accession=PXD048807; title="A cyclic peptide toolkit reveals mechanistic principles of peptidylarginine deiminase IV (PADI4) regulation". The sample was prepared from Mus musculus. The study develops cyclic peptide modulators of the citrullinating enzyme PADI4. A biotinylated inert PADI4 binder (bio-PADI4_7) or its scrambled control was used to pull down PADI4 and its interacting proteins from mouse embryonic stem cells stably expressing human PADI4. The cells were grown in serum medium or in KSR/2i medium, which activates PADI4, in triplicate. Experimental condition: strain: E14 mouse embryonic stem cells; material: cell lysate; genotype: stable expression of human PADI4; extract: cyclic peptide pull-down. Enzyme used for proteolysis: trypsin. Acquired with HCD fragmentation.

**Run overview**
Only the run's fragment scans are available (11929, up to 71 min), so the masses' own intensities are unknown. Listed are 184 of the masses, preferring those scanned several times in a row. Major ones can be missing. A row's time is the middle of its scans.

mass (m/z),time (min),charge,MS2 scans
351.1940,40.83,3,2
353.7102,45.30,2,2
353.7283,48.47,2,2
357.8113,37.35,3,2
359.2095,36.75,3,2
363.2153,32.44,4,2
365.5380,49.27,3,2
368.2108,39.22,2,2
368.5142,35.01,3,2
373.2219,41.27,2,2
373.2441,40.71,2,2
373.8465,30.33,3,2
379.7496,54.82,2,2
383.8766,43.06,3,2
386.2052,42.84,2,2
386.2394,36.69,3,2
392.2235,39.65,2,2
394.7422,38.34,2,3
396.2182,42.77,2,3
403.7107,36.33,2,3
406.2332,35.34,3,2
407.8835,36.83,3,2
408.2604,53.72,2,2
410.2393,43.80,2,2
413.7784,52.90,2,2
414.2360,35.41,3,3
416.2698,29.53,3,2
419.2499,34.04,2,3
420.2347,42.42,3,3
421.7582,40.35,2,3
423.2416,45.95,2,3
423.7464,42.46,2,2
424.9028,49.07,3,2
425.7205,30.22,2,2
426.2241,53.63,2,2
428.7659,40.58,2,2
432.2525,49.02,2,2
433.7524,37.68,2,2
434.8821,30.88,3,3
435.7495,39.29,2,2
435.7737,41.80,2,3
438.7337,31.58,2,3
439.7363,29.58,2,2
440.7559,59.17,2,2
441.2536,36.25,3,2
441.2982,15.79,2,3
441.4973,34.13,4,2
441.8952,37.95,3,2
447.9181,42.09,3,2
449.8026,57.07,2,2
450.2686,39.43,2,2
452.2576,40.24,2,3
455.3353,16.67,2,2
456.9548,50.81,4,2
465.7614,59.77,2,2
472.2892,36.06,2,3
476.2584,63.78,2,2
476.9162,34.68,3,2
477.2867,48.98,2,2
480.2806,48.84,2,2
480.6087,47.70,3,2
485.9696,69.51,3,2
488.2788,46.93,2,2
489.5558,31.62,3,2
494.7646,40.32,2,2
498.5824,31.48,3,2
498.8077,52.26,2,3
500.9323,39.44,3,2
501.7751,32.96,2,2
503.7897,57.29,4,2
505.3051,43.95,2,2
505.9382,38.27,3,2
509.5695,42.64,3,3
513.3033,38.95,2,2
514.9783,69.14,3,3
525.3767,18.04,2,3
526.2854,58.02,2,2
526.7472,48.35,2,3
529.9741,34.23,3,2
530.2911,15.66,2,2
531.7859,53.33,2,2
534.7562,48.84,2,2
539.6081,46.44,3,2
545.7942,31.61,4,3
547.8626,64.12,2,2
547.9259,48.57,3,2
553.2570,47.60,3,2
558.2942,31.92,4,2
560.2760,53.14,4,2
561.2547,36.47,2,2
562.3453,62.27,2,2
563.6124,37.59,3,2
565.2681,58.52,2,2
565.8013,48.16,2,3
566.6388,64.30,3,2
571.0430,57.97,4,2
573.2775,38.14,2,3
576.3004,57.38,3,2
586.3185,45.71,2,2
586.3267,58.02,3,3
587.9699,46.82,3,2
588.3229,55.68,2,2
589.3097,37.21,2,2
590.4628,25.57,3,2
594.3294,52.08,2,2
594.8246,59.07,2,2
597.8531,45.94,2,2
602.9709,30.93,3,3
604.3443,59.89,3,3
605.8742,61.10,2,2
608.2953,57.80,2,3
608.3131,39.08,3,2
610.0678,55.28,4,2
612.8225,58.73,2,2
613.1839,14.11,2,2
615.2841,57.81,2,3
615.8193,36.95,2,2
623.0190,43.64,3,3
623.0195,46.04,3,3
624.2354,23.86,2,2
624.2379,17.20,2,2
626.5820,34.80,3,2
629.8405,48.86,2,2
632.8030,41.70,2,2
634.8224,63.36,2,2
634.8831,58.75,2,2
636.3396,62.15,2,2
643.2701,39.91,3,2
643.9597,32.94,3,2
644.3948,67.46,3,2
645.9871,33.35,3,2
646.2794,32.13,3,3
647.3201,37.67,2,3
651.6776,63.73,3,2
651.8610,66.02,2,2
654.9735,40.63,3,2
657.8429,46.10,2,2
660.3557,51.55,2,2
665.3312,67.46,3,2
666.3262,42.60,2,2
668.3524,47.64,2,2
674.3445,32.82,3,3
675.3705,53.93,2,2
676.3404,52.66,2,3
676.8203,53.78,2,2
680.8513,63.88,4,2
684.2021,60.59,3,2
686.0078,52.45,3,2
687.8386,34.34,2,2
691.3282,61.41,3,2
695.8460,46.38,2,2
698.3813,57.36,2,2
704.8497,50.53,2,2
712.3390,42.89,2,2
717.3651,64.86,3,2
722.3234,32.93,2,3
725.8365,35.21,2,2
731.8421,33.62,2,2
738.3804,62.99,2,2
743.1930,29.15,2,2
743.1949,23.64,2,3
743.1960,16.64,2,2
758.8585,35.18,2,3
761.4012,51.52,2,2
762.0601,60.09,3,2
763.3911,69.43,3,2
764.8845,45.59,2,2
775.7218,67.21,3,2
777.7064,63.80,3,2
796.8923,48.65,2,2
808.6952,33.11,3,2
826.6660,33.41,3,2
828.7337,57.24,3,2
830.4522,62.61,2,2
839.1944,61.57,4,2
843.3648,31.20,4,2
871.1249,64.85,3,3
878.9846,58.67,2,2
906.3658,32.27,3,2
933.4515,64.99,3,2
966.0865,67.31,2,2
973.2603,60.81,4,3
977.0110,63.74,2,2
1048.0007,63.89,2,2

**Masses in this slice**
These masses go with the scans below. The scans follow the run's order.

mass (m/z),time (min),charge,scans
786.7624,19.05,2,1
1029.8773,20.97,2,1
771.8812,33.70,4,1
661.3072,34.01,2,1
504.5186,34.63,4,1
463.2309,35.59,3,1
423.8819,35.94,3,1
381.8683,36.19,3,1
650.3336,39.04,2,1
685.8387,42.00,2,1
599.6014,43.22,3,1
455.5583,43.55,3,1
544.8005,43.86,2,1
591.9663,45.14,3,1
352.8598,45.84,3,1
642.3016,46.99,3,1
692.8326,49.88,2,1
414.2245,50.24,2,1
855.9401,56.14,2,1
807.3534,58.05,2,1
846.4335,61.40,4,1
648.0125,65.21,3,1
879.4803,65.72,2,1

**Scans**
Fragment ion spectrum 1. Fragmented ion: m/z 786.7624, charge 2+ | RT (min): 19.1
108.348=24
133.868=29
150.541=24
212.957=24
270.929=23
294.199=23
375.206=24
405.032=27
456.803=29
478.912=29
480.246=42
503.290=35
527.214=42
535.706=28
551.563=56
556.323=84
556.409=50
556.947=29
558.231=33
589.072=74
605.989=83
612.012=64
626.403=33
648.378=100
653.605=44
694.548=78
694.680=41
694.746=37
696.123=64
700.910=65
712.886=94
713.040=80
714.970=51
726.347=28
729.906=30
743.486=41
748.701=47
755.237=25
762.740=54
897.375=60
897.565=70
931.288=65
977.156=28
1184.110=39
Peak annotations: -
Call: no reliable match

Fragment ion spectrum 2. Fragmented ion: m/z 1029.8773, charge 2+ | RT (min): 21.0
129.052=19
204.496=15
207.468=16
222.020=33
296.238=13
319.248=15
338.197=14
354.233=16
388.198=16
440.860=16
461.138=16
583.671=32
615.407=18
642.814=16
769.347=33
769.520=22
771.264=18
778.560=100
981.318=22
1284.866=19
Peak annotations: -
Call: unknown

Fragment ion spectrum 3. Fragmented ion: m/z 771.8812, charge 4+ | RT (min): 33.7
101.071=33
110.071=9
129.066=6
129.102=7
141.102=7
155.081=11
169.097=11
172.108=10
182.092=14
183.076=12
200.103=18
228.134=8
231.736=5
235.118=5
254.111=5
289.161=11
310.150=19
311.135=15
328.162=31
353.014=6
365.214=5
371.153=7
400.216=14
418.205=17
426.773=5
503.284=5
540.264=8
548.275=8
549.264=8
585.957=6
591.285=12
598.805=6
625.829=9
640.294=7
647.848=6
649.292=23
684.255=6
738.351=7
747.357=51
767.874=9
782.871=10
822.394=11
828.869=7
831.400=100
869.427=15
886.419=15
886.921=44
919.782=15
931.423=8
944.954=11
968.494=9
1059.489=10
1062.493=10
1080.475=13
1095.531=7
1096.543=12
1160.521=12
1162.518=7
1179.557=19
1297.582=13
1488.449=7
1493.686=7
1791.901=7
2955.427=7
Peak annotations:
ion	m/z
y15++	831.400
y13++	747.357
y16-NH3++	886.921
a1+	101.071
b3+	328.162
y11++	649.292
b3-H2O+	310.150
y22++	1179.557
b2+	200.103
y3+	418.205
y26+++	919.782
y16-H2O++	886.419
b3-NH3+	311.135
b2-H2O+	182.092
internal PSSK	400.216
b11-NH3+	1080.475
y11+	1297.582
b2-NH3+	183.076
y10+	1160.521
internal PA	169.097
y2+	289.161
y17++	944.954
y15-H2O++	822.394
y14++	782.871
a2+	172.108
y9+	1059.489
immonium H	110.071
b11-H2O++	540.264
b11++	549.264
y8+	931.423
internal VQ	228.134
y13+	1493.686
y13-H2O++	738.351
y11-H2O++	640.294
internal PA-CO	141.102
y20++	1095.531
internal PASD	371.153
b12++	598.805
internal PAPV	365.214
Call: QAQPSSKPASDVVQPAPVHTQGQVNDENR
Certainty: almost certain

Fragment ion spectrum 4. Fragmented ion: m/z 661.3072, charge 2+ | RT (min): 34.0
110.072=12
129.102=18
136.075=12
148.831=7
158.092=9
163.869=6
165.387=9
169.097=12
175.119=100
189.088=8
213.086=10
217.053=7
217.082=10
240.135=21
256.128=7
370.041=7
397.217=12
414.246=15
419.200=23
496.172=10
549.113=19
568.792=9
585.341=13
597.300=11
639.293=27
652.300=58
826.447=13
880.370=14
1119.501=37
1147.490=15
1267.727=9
Peak annotations: -
Call: unidentified

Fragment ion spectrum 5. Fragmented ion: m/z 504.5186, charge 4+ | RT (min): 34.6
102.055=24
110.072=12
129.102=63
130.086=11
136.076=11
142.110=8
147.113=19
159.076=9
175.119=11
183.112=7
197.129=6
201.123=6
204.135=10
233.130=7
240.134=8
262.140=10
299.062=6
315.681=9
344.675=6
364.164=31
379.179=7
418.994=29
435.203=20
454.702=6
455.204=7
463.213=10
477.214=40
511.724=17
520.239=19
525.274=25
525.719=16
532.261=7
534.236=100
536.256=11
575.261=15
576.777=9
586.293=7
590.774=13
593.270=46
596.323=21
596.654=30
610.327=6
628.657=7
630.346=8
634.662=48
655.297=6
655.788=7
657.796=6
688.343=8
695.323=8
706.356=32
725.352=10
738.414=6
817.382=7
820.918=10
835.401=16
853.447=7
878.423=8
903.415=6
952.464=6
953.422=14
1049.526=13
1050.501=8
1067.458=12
Peak annotations:
ion	m/z
y1-H2O+	129.102
y15+++	634.662
immonium E	102.055
y1+	147.113
y8+	1049.526
immonium Y	136.076
y1-NH3+	130.086
y2+	262.140
a2+	201.123
Call: IDNRPLEKPYIREEDK
Certainty: highly likely

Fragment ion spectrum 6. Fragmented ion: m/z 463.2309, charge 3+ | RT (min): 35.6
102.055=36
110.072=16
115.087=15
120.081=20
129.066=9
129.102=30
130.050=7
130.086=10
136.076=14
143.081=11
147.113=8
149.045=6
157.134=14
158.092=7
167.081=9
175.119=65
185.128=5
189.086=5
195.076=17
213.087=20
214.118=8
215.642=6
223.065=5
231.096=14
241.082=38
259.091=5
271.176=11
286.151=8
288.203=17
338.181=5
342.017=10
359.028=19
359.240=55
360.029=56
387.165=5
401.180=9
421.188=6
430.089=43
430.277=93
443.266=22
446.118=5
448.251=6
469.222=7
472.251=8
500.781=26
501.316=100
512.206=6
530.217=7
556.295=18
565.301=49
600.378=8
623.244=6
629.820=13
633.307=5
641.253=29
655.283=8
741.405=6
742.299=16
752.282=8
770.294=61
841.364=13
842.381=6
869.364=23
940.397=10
Peak annotations:
ion	m/z
y5+	501.316
y4+	430.277
y1+	175.119
b6-H2O+	770.294
y3+	359.240
y10++	565.301
b2-H2O+	241.082
a1+	102.055
b5-H2O+	641.253
y9++	500.781
b7-H2O+	869.364
y8++	443.266
y10-H2O++	556.295
y2+	288.203
internal AA-CO	115.087
a2+	231.096
internal AI-CO	157.134
y11++	629.820
internal AA	143.081
y2-NH3+	271.176
b8-H2O+	940.397
internal EDR	401.180
internal AAA	214.118
internal RE	286.151
y6+	600.378
internal EEDR	530.217
y1-NH3+	158.092
y4++	215.642
b2+	259.091
internal AI	185.128
Call: EEEDREVAAAIR
Certainty: almost certain

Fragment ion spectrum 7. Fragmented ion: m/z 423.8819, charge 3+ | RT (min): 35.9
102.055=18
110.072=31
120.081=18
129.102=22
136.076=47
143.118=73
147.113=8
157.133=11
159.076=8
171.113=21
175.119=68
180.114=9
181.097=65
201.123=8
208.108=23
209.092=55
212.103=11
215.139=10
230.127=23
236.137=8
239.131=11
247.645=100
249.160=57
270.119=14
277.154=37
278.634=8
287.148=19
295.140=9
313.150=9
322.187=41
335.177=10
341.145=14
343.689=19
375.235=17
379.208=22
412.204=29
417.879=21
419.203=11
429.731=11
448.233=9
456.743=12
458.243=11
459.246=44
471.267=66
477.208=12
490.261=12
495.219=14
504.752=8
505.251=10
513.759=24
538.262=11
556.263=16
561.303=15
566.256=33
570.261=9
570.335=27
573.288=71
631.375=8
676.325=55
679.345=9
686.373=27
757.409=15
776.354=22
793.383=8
Peak annotations:
ion	m/z
y4+	573.288
y1+	175.119
b2-NH3+	209.092
y3+	459.246
y2+	322.187
b6-H2O+	566.256
immonium H	110.072
y5+	686.373
y9-H2O++	513.759
b2-H2O+	208.108
y3++	230.127
y6++	379.208
precursor-H2O+++	417.879
y4++	287.148
y5++	343.689
immonium F	120.081
immonium E	102.055
y4-NH3+	556.263
y6+	757.409
b5-H2O+	495.219
y7++	429.731
y8++	458.243
y5-NH3++	335.177
b7-H2O+	679.345
y4-NH3++	278.634
b8-H2O+	793.383
internal GT	159.076
Call: QPEGTALNHFR
Certainty: almost certain

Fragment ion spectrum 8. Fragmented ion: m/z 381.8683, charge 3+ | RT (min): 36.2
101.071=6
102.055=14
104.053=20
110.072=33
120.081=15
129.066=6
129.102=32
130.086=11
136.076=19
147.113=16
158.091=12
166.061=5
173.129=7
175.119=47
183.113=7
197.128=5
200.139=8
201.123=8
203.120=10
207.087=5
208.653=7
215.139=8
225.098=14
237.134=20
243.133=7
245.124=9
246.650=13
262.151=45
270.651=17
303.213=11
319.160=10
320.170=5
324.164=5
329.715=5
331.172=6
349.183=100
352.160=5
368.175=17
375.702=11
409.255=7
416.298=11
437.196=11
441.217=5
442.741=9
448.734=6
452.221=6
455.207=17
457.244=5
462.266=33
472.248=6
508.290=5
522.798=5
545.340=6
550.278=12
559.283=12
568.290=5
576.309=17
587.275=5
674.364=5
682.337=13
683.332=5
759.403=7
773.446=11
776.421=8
Peak annotations:
ion	m/z
y3+	349.183
y1+	175.119
y2+	262.151
y4+	462.266
immonium H	110.072
internal VH	237.134
immonium M	104.053
b3+	368.175
b4+	455.207
y5+	576.309
internal HS	225.098
b6+	682.337
y5-NH3+	559.283
y1-NH3+	158.091
b5-H2O+	550.278
b4-H2O+	437.196
a2+	203.120
y2-NH3+	245.124
internal SI	201.123
y7+	776.421
internal SI-CO	173.129
internal SI-H2O	183.113
y7-NH3+	759.403
y8-NH3++	448.734
y3-H2O+	331.172
internal HSIN	452.221
internal HS-H2O	207.087
internal VHS	324.164
b5+	568.290
y8++	457.244
Call: MVHSINLSSR
Certainty: almost certain

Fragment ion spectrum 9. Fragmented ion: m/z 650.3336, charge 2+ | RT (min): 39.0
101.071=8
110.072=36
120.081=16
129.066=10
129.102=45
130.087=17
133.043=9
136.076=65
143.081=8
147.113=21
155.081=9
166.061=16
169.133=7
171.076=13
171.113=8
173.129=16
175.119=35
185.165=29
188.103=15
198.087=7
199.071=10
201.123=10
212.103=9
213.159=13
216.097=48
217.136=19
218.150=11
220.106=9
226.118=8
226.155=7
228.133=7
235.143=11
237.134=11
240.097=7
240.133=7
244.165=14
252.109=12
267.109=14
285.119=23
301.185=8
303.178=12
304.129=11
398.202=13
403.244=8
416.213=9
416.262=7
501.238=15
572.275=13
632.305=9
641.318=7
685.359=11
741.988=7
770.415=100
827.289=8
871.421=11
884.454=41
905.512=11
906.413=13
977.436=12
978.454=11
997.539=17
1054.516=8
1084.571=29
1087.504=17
Peak annotations:
ion	m/z
y6+	770.415
b2+	216.097
y7+	884.454
y1+	175.119
y9+	1084.571
b3-H2O+	285.119
y8+	997.539
a2+	188.103
b4-H2O+	398.202
y2+	303.178
b2-NH3+	199.071
b4+	416.213
immonium Q	101.071
b2-H2O+	198.087
y3+	416.262
Call: NTSLNPQELQR
Certainty: almost certain

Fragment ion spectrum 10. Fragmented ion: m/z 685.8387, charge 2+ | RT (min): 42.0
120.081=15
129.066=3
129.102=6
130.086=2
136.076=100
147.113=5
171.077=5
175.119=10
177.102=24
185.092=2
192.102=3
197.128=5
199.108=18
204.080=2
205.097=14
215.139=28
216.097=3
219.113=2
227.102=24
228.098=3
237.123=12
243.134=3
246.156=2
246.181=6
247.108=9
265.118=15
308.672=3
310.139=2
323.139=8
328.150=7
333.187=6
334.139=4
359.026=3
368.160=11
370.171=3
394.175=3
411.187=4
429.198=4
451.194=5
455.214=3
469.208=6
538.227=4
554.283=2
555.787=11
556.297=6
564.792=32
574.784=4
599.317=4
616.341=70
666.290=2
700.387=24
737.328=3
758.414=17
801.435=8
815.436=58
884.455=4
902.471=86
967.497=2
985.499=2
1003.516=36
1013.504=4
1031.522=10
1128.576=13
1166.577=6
Peak annotations:
ion	m/z
immonium Y	136.076
y10+	902.471
y6+	616.341
y9+	815.436
y11+	1003.516
a2+	177.102
y8+	758.414
internal YT	265.118
immonium F	120.081
b2+	205.097
internal YT-CO	237.123
b3+	368.160
y1+	175.119
internal YT-H2O	247.108
y3+	333.187
y12+	1166.577
b4+	469.208
b4-H2O+	451.194
b5-H2O+	538.227
y10-H2O+	884.455
y6-NH3+	599.317
y12-H2O++	574.784
internal SGA	216.097
internal GA	129.066
b8-H2O+	737.328
b7-H2O+	666.290
y11-H2O+	985.499
y2+	246.156
internal PS	185.092
Call: GFYTSGAAPSVSAR
Certainty: almost certain
Likely also present: EIPETTPVEEVK/2 at m/z 685.86, with y1+ 147.113, b2+ 243.134, y2+ 246.181, y6+ 700.387, y7+ 801.435, y9+ 1031.522, y10+ 1128.576

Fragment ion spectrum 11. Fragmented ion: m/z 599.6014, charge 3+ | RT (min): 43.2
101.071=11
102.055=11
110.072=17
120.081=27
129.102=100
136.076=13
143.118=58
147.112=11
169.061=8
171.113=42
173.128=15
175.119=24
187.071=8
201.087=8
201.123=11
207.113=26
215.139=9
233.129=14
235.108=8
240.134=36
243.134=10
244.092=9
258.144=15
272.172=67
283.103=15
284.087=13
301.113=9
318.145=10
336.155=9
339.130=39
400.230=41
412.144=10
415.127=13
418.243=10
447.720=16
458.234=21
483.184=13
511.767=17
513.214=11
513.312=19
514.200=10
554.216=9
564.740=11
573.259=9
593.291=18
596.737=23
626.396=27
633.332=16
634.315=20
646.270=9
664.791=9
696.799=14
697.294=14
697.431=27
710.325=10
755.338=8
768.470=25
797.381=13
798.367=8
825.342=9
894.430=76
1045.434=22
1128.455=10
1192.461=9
Peak annotations:
ion	m/z
y2+	272.172
a2+	143.118
b2+	171.113
b3-H2O+	240.134
immonium F	120.081
y1+	175.119
y10++	596.737
y9+	1045.434
y4+	458.234
immonium H	110.072
b3+	258.144
y12++	696.799
immonium Y	136.076
y10-CH4SO++	564.740
immonium E	102.055
y6+	710.325
internal SFT-H2O	318.145
y12-CH4SO++	664.791
y5+	573.259
y11++	646.270
internal SFT	336.155
y7+	825.342
y10+	1192.461
Call: VASFTVM[Oxidation]GYDHDGEPR
Certainty: almost certain

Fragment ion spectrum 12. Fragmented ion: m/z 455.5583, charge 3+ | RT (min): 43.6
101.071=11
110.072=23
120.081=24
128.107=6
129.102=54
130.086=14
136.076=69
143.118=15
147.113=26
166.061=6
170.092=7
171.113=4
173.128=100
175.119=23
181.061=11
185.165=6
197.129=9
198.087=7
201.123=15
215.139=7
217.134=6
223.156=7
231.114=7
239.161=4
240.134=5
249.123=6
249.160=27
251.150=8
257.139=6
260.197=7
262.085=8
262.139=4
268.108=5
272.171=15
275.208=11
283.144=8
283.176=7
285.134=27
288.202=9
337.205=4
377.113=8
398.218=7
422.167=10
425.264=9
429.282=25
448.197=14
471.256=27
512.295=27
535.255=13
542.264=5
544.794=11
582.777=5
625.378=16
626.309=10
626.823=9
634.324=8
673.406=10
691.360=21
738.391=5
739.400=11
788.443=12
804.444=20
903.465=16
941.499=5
Peak annotations:
ion	m/z
a2+	173.128
immonium Y	136.076
y4+	512.295
y1+	175.119
immonium H	110.072
y7+	903.465
y5+	625.378
b2+	201.123
y6+	788.443
y3+	425.264
y2+	288.202
internal NM[Oxidation]D	377.113
y9++	582.777
Call: TVNM[Oxidation]DYLSHIR
Certainty: almost certain

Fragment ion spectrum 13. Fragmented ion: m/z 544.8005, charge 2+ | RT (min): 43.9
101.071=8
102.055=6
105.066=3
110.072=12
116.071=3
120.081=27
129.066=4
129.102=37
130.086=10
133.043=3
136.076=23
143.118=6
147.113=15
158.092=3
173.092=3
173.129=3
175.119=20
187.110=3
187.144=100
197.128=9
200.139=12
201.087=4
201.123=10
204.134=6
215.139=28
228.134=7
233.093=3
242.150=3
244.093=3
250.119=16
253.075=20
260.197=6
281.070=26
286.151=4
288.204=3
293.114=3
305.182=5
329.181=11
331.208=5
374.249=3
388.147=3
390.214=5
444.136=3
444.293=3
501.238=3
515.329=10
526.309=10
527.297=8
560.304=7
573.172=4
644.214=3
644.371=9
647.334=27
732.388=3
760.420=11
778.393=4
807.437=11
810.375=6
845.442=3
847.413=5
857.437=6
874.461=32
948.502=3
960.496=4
Peak annotations:
ion	m/z
a2+	187.144
y1-H2O+	129.102
y8+	874.461
b2+	215.139
y6+	647.334
y1+	147.113
b3+	329.181
y7+	760.420
y1-NH3+	130.086
b2-H2O+	197.128
y5+	560.304
y2+	260.197
immonium E	102.055
y8-NH3+	857.437
internal SGNE	388.147
Call: TLNLSGNELK
Certainty: almost certain

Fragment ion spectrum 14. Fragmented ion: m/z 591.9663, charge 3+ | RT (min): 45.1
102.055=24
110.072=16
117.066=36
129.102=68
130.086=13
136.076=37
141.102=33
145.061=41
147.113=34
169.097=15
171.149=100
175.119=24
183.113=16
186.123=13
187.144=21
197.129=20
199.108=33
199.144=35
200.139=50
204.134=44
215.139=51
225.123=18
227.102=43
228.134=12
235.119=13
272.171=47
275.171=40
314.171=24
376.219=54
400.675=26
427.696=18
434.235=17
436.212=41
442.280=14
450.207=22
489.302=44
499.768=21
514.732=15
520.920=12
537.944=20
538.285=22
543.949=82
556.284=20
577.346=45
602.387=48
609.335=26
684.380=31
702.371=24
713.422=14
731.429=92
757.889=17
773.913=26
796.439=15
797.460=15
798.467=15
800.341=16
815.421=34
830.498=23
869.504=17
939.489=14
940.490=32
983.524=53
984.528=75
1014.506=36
Peak annotations:
ion	m/z
y7+	731.429
y15+++	543.949
y1-H2O+	129.102
y4+	376.219
y6+	602.387
y2+	204.134
y5+	489.302
b2+	145.061
y3+	275.171
a2+	117.066
y15++	815.421
y1+	147.113
immonium E	102.055
y13++	702.371
y8+	830.498
y14-H2O++	757.889
y7-H2O+	713.422
y2-H2O+	186.123
y1-NH3+	130.086
Call: GSPESKDNEVELLTAGK
Certainty: almost certain

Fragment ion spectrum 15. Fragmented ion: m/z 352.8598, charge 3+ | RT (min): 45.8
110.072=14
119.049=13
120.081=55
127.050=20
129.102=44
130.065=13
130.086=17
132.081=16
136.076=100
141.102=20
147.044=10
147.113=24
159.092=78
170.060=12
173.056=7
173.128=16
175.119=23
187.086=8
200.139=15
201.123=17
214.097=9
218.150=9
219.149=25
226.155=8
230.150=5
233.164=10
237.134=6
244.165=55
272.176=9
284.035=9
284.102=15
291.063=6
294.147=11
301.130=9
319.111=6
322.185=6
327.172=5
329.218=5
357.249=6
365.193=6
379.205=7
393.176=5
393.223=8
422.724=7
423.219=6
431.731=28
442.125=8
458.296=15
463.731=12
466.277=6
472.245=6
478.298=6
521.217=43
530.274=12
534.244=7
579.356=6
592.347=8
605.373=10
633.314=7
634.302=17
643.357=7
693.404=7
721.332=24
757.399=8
Peak annotations:
ion	m/z
immonium W	159.092
y1-H2O+	129.102
y1+	147.113
y1-NH3+	130.086
immonium H	110.072
y7-NH3++	463.731
y4+	530.274
y2+	294.147
a2+	272.176
y3+	393.223
y6+	757.399
y6++	379.205
y6-CH4SO+	693.404
y5+	643.357
y7++	472.245
y4-CH4SO+	466.277
internal NLH	365.193
y5++	322.185
y2-CH4SO+	230.150
y3-CH4SO+	329.218
Call: LWNLHVM[Oxidation]K
Certainty: almost certain

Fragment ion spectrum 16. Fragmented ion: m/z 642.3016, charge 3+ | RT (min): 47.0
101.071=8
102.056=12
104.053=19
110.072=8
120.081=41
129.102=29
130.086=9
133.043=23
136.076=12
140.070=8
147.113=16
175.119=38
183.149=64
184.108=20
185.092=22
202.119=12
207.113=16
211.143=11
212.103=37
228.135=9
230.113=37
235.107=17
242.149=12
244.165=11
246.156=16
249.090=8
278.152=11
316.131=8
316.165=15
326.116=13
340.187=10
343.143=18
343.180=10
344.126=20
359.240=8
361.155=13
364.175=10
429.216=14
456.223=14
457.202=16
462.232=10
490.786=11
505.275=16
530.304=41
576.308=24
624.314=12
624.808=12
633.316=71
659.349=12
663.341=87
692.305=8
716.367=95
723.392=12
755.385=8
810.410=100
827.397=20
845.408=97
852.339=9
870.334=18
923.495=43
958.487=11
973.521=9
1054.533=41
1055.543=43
Peak annotations:
ion	m/z
y8+	845.408
y7+	716.367
y10+	1055.543
y5+	530.304
immonium F	120.081
y1+	175.119
immonium C(cam)	133.043
y8-H2O+	827.397
immonium M	104.053
b2+	235.107
a2+	207.113
y2+	246.156
b3-H2O+	316.165
y6+	659.349
immonium E	102.056
y9+	958.487
internal PIE	340.187
b4+	462.232
b7-H2O+	852.339
immonium Q	101.071
y3+	359.240
b6-H2O+	692.305
Call: FSVQTM[Oxidation]C[Carbamidomethyl]PIEGEGNIAR
Certainty: almost certain

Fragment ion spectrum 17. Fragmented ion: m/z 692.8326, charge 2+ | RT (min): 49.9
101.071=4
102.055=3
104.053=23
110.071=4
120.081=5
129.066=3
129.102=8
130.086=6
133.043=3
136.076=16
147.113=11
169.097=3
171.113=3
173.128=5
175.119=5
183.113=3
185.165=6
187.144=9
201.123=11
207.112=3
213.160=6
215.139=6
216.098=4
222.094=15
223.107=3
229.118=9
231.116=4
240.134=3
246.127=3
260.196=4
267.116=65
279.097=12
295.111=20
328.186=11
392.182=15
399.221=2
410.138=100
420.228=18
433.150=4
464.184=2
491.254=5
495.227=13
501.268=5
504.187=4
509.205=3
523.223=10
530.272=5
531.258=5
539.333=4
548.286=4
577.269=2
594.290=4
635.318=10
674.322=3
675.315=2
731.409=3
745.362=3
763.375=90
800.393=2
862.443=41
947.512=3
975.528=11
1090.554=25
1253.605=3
Peak annotations:
ion	m/z
b3+	410.138
y7+	763.375
a2+	267.116
y8+	862.443
y10+	1090.554
immonium M	104.053
b2+	295.111
y3+	420.228
immonium Y	136.076
internal YDL	392.182
a4+	495.227
internal YD	279.097
internal DLV	328.186
y1+	147.113
internal DL-CO	201.123
y9+	975.528
y5+	635.318
b4+	523.223
internal DL	229.118
y1-H2O+	129.102
internal LV	213.160
y1-NH3+	130.086
internal LV-CO	185.165
y4-NH3+	531.258
y4-H2O+	530.272
internal GSQC[Carbamidomethyl]	433.150
y4+	548.286
y2+	260.196
internal SQ	216.098
immonium Q	101.071
y6-H2O+	674.322
y7-H2O+	745.362
immonium C(cam)	133.043
internal AG	129.066
internal VA	171.113
b6-H2O+	675.315
internal DLVA	399.221
Call: MYDLVAGSQC[Carbamidomethyl]LK
Certainty: almost certain

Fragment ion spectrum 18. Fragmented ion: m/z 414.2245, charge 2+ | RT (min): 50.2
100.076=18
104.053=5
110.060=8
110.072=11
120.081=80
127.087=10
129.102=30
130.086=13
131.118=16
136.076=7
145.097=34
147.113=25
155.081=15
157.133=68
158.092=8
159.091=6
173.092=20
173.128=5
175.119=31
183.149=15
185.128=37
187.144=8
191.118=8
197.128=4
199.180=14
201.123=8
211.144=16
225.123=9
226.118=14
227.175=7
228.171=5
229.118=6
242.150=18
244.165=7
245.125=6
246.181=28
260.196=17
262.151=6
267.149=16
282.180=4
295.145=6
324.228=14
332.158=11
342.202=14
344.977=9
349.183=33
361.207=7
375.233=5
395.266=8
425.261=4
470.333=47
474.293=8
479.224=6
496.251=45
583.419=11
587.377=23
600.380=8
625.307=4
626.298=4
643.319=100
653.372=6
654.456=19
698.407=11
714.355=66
Peak annotations:
ion	m/z
y5+	643.319
immonium F	120.081
a2+	157.133
y6+	714.355
y4+	496.251
b2+	185.128
y3+	349.183
y1+	175.119
internal FF-CO	267.149
y3-NH3+	332.158
y1-NH3+	158.092
y2+	262.151
y2-NH3+	245.125
internal FF	295.145
y4-NH3+	479.224
y5-H2O+	625.307
y5-NH3+	626.298
Call: IAFFSSR
Certainty: almost certain

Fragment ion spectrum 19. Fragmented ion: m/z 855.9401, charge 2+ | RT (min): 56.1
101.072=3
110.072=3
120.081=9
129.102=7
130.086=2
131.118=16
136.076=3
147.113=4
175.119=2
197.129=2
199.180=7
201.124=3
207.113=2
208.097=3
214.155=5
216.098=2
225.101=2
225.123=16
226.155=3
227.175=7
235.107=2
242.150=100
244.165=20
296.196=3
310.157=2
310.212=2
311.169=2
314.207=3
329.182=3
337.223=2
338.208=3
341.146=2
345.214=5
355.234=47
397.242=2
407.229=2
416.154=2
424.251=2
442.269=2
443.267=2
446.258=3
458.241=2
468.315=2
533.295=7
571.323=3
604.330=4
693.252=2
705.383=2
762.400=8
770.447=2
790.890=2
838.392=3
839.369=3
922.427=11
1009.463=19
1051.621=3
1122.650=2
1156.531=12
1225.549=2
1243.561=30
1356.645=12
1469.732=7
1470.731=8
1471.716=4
Peak annotations:
ion	m/z
b2+	242.150
b3+	355.234
y12+	1243.561
y2+	244.165
y10+	1009.463
b2-NH3+	225.123
y11+	1156.531
y13+	1356.645
y9+	922.427
immonium F	120.081
y14+ isotope	1470.731
y8+	762.400
y5+	533.295
y1-H2O+	129.102
y14+	1469.732
internal LL	227.175
internal LL-CO	199.180
y3+	345.214
a2+	214.155
y1+	147.113
y6+	604.330
internal LLS	314.207
internal LLS-H2O	296.196
y2-H2O+	226.155
b3-NH3+	338.208
immonium Q	101.072
internal LS	201.124
y4+	446.258
internal QLLS	442.269
b4+	468.315
y12-H2O+	1225.549
b3-H2O+	337.223
internal SF-CO	207.113
y15-NH3++	790.890
internal SF	235.107
y1-NH3+	130.086
y7+	705.383
Call: LQLLSFSC[Carbamidomethyl]GTASTTPK
Certainty: almost certain

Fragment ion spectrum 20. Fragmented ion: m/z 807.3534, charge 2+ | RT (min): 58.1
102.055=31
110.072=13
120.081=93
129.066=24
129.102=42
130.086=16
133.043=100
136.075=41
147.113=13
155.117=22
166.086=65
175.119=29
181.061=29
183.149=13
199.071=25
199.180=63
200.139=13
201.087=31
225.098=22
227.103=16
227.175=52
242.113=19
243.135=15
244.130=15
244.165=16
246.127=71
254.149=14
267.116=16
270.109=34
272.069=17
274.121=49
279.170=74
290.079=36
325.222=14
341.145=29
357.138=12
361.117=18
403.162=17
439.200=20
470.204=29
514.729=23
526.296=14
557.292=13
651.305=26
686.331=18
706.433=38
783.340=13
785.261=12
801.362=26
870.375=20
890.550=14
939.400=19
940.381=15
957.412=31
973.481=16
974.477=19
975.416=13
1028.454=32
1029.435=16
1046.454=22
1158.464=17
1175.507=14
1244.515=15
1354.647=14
Peak annotations:
ion	m/z
immonium C(cam)	133.043
immonium F	120.081
y2+	279.170
y1+	166.086
a2+	199.180
b2+	227.175
b10-H2O+	1028.454
b9-H2O+	957.412
immonium E	102.055
b7+	801.362
b10+	1046.454
b8-H2O+	870.375
y3+	439.200
internal AEC[Carbamidomethyl]	361.117
b6+	686.331
internal EC[Carbamidomethyl]L	403.162
b10-NH3+	1029.435
b11+	1175.507
b9+	975.416
b5+	557.292
Call: ILENSEDSSAEC[Carbamidomethyl]LF
Certainty: almost certain

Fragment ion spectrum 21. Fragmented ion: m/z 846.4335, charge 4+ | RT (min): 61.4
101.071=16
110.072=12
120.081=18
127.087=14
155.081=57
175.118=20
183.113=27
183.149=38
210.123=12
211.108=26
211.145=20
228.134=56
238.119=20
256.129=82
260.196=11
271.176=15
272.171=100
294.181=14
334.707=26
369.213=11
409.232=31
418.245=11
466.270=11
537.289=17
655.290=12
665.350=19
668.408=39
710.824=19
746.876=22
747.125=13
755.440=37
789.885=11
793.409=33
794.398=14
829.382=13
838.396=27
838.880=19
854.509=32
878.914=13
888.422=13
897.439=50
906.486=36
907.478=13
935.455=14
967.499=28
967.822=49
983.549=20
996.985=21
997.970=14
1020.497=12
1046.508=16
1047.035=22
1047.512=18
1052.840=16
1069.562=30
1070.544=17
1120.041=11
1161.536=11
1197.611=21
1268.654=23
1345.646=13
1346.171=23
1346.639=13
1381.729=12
Peak annotations:
ion	m/z
y2+	272.171
internal PGT	256.129
b2+	228.134
y24+++	897.439
y7+	906.486
y6+	793.409
y3+	409.232
y8+	1069.562
y26+++	967.499
b2-NH3+	211.108
y10+	1268.654
y9+	1197.611
y1+	175.118
internal PGT-H2O	238.119
y5+	665.350
y4+	537.289
immonium Q	101.071
b16++	794.398
y24++	1345.646
b18-NH3++	878.914
b2-H2O+	210.123
y11+	1381.729
immonium H	110.072
internal GTPL	369.213
y20++	1161.536
Call: LNPGTPLPSALHAC[Carbamidomethyl]ASGEEVLAQYLQQQHPR
Certainty: highly likely

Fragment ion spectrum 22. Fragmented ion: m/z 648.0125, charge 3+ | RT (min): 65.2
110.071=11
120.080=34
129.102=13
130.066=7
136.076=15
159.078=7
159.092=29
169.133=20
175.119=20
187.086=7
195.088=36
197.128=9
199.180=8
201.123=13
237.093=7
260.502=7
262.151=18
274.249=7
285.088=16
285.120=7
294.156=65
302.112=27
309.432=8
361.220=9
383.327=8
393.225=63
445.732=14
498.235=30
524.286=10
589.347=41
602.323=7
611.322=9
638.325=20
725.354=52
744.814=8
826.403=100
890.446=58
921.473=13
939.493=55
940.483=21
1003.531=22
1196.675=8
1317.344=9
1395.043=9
Peak annotations:
ion	m/z
y7+	826.403
b3+	294.156
b4+	393.225
b8+	890.446
y8+	939.493
y6+	725.354
b6+	589.347
b2+	195.088
internal PVWD	498.235
immonium W	159.092
internal WD	302.112
b9+	1003.531
y1+	175.119
internal VP-CO	169.133
y5+	638.325
y2+	262.151
immonium Y	136.076
b8++	445.732
y8-H2O+	921.473
immonium H	110.071
y4+	524.286
internal PVWDI	611.322
internal VP	197.128
y3+	361.220
Call: GHVVPVWDILTSNYVSR
Certainty: almost certain

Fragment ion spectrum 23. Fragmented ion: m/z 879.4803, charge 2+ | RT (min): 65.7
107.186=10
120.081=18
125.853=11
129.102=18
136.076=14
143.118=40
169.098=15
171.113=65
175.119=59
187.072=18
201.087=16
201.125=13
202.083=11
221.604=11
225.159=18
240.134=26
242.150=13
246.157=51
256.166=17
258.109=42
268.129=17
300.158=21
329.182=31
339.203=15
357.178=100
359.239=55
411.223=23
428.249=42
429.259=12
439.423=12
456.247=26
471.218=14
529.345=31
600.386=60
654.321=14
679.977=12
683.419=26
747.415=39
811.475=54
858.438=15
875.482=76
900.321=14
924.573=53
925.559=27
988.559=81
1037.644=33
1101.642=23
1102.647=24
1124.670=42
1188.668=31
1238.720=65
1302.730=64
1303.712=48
Peak annotations:
ion	m/z
b4+	357.178
y9+	988.559
y8+	875.482
y12-CH4SO+	1238.720
b2+	171.113
y12+	1302.730
y6+	600.386
y1+	175.119
y3+	359.239
y8-CH4SO+	811.475
y2+	246.157
internal AEG	258.109
a5+	428.249
a2+	143.118
y7+	747.415
y10-CH4SO+	1037.644
y5+	529.345
a4+	329.182
y11+	1188.668
y7-CH4SO+	683.419
b5+	456.247
y10+ isotope	1102.647
y10+	1101.642
b3+	300.158
internal EG	187.072
internal AE	201.087
y8-NH3+	858.438
internal LQ	242.150
internal SL	201.125
internal NS	202.083
Call: VAEGVNSLLQM[Oxidation]AGLLAR
Certainty: almost certain

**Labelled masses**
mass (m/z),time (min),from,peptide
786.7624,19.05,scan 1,unlabelled
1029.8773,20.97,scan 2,unlabelled
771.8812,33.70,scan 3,QAQPSSKPASDVVQPAPVHTQGQVNDENR
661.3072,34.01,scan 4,unlabelled
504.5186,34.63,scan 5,IDNRPLEKPYIREEDK
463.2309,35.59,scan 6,EEEDREVAAAIR
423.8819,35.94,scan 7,QPEGTALNHFR
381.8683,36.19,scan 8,MVHSINLSSR
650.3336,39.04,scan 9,NTSLNPQELQR
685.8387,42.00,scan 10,GFYTSGAAPSVSAR
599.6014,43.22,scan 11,VASFTVM[Oxidation]GYDHDGEPR
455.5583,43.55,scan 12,TVNM[Oxidation]DYLSHIR
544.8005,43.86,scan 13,TLNLSGNELK
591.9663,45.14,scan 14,GSPESKDNEVELLTAGK
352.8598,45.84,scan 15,LWNLHVM[Oxidation]K
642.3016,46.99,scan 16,FSVQTM[Oxidation]C[Carbamidomethyl]PIEGEGNIAR
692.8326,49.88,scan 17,MYDLVAGSQC[Carbamidomethyl]LK
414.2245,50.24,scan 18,IAFFSSR
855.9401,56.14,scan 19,LQLLSFSC[Carbamidomethyl]GTASTTPK
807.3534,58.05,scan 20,ILENSEDSSAEC[Carbamidomethyl]LF
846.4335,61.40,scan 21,LNPGTPLPSALHAC[Carbamidomethyl]ASGEEVLAQYLQQQHPR
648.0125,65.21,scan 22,GHVVPVWDILTSNYVSR
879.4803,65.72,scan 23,VAEGVNSLLQM[Oxidation]AGLLAR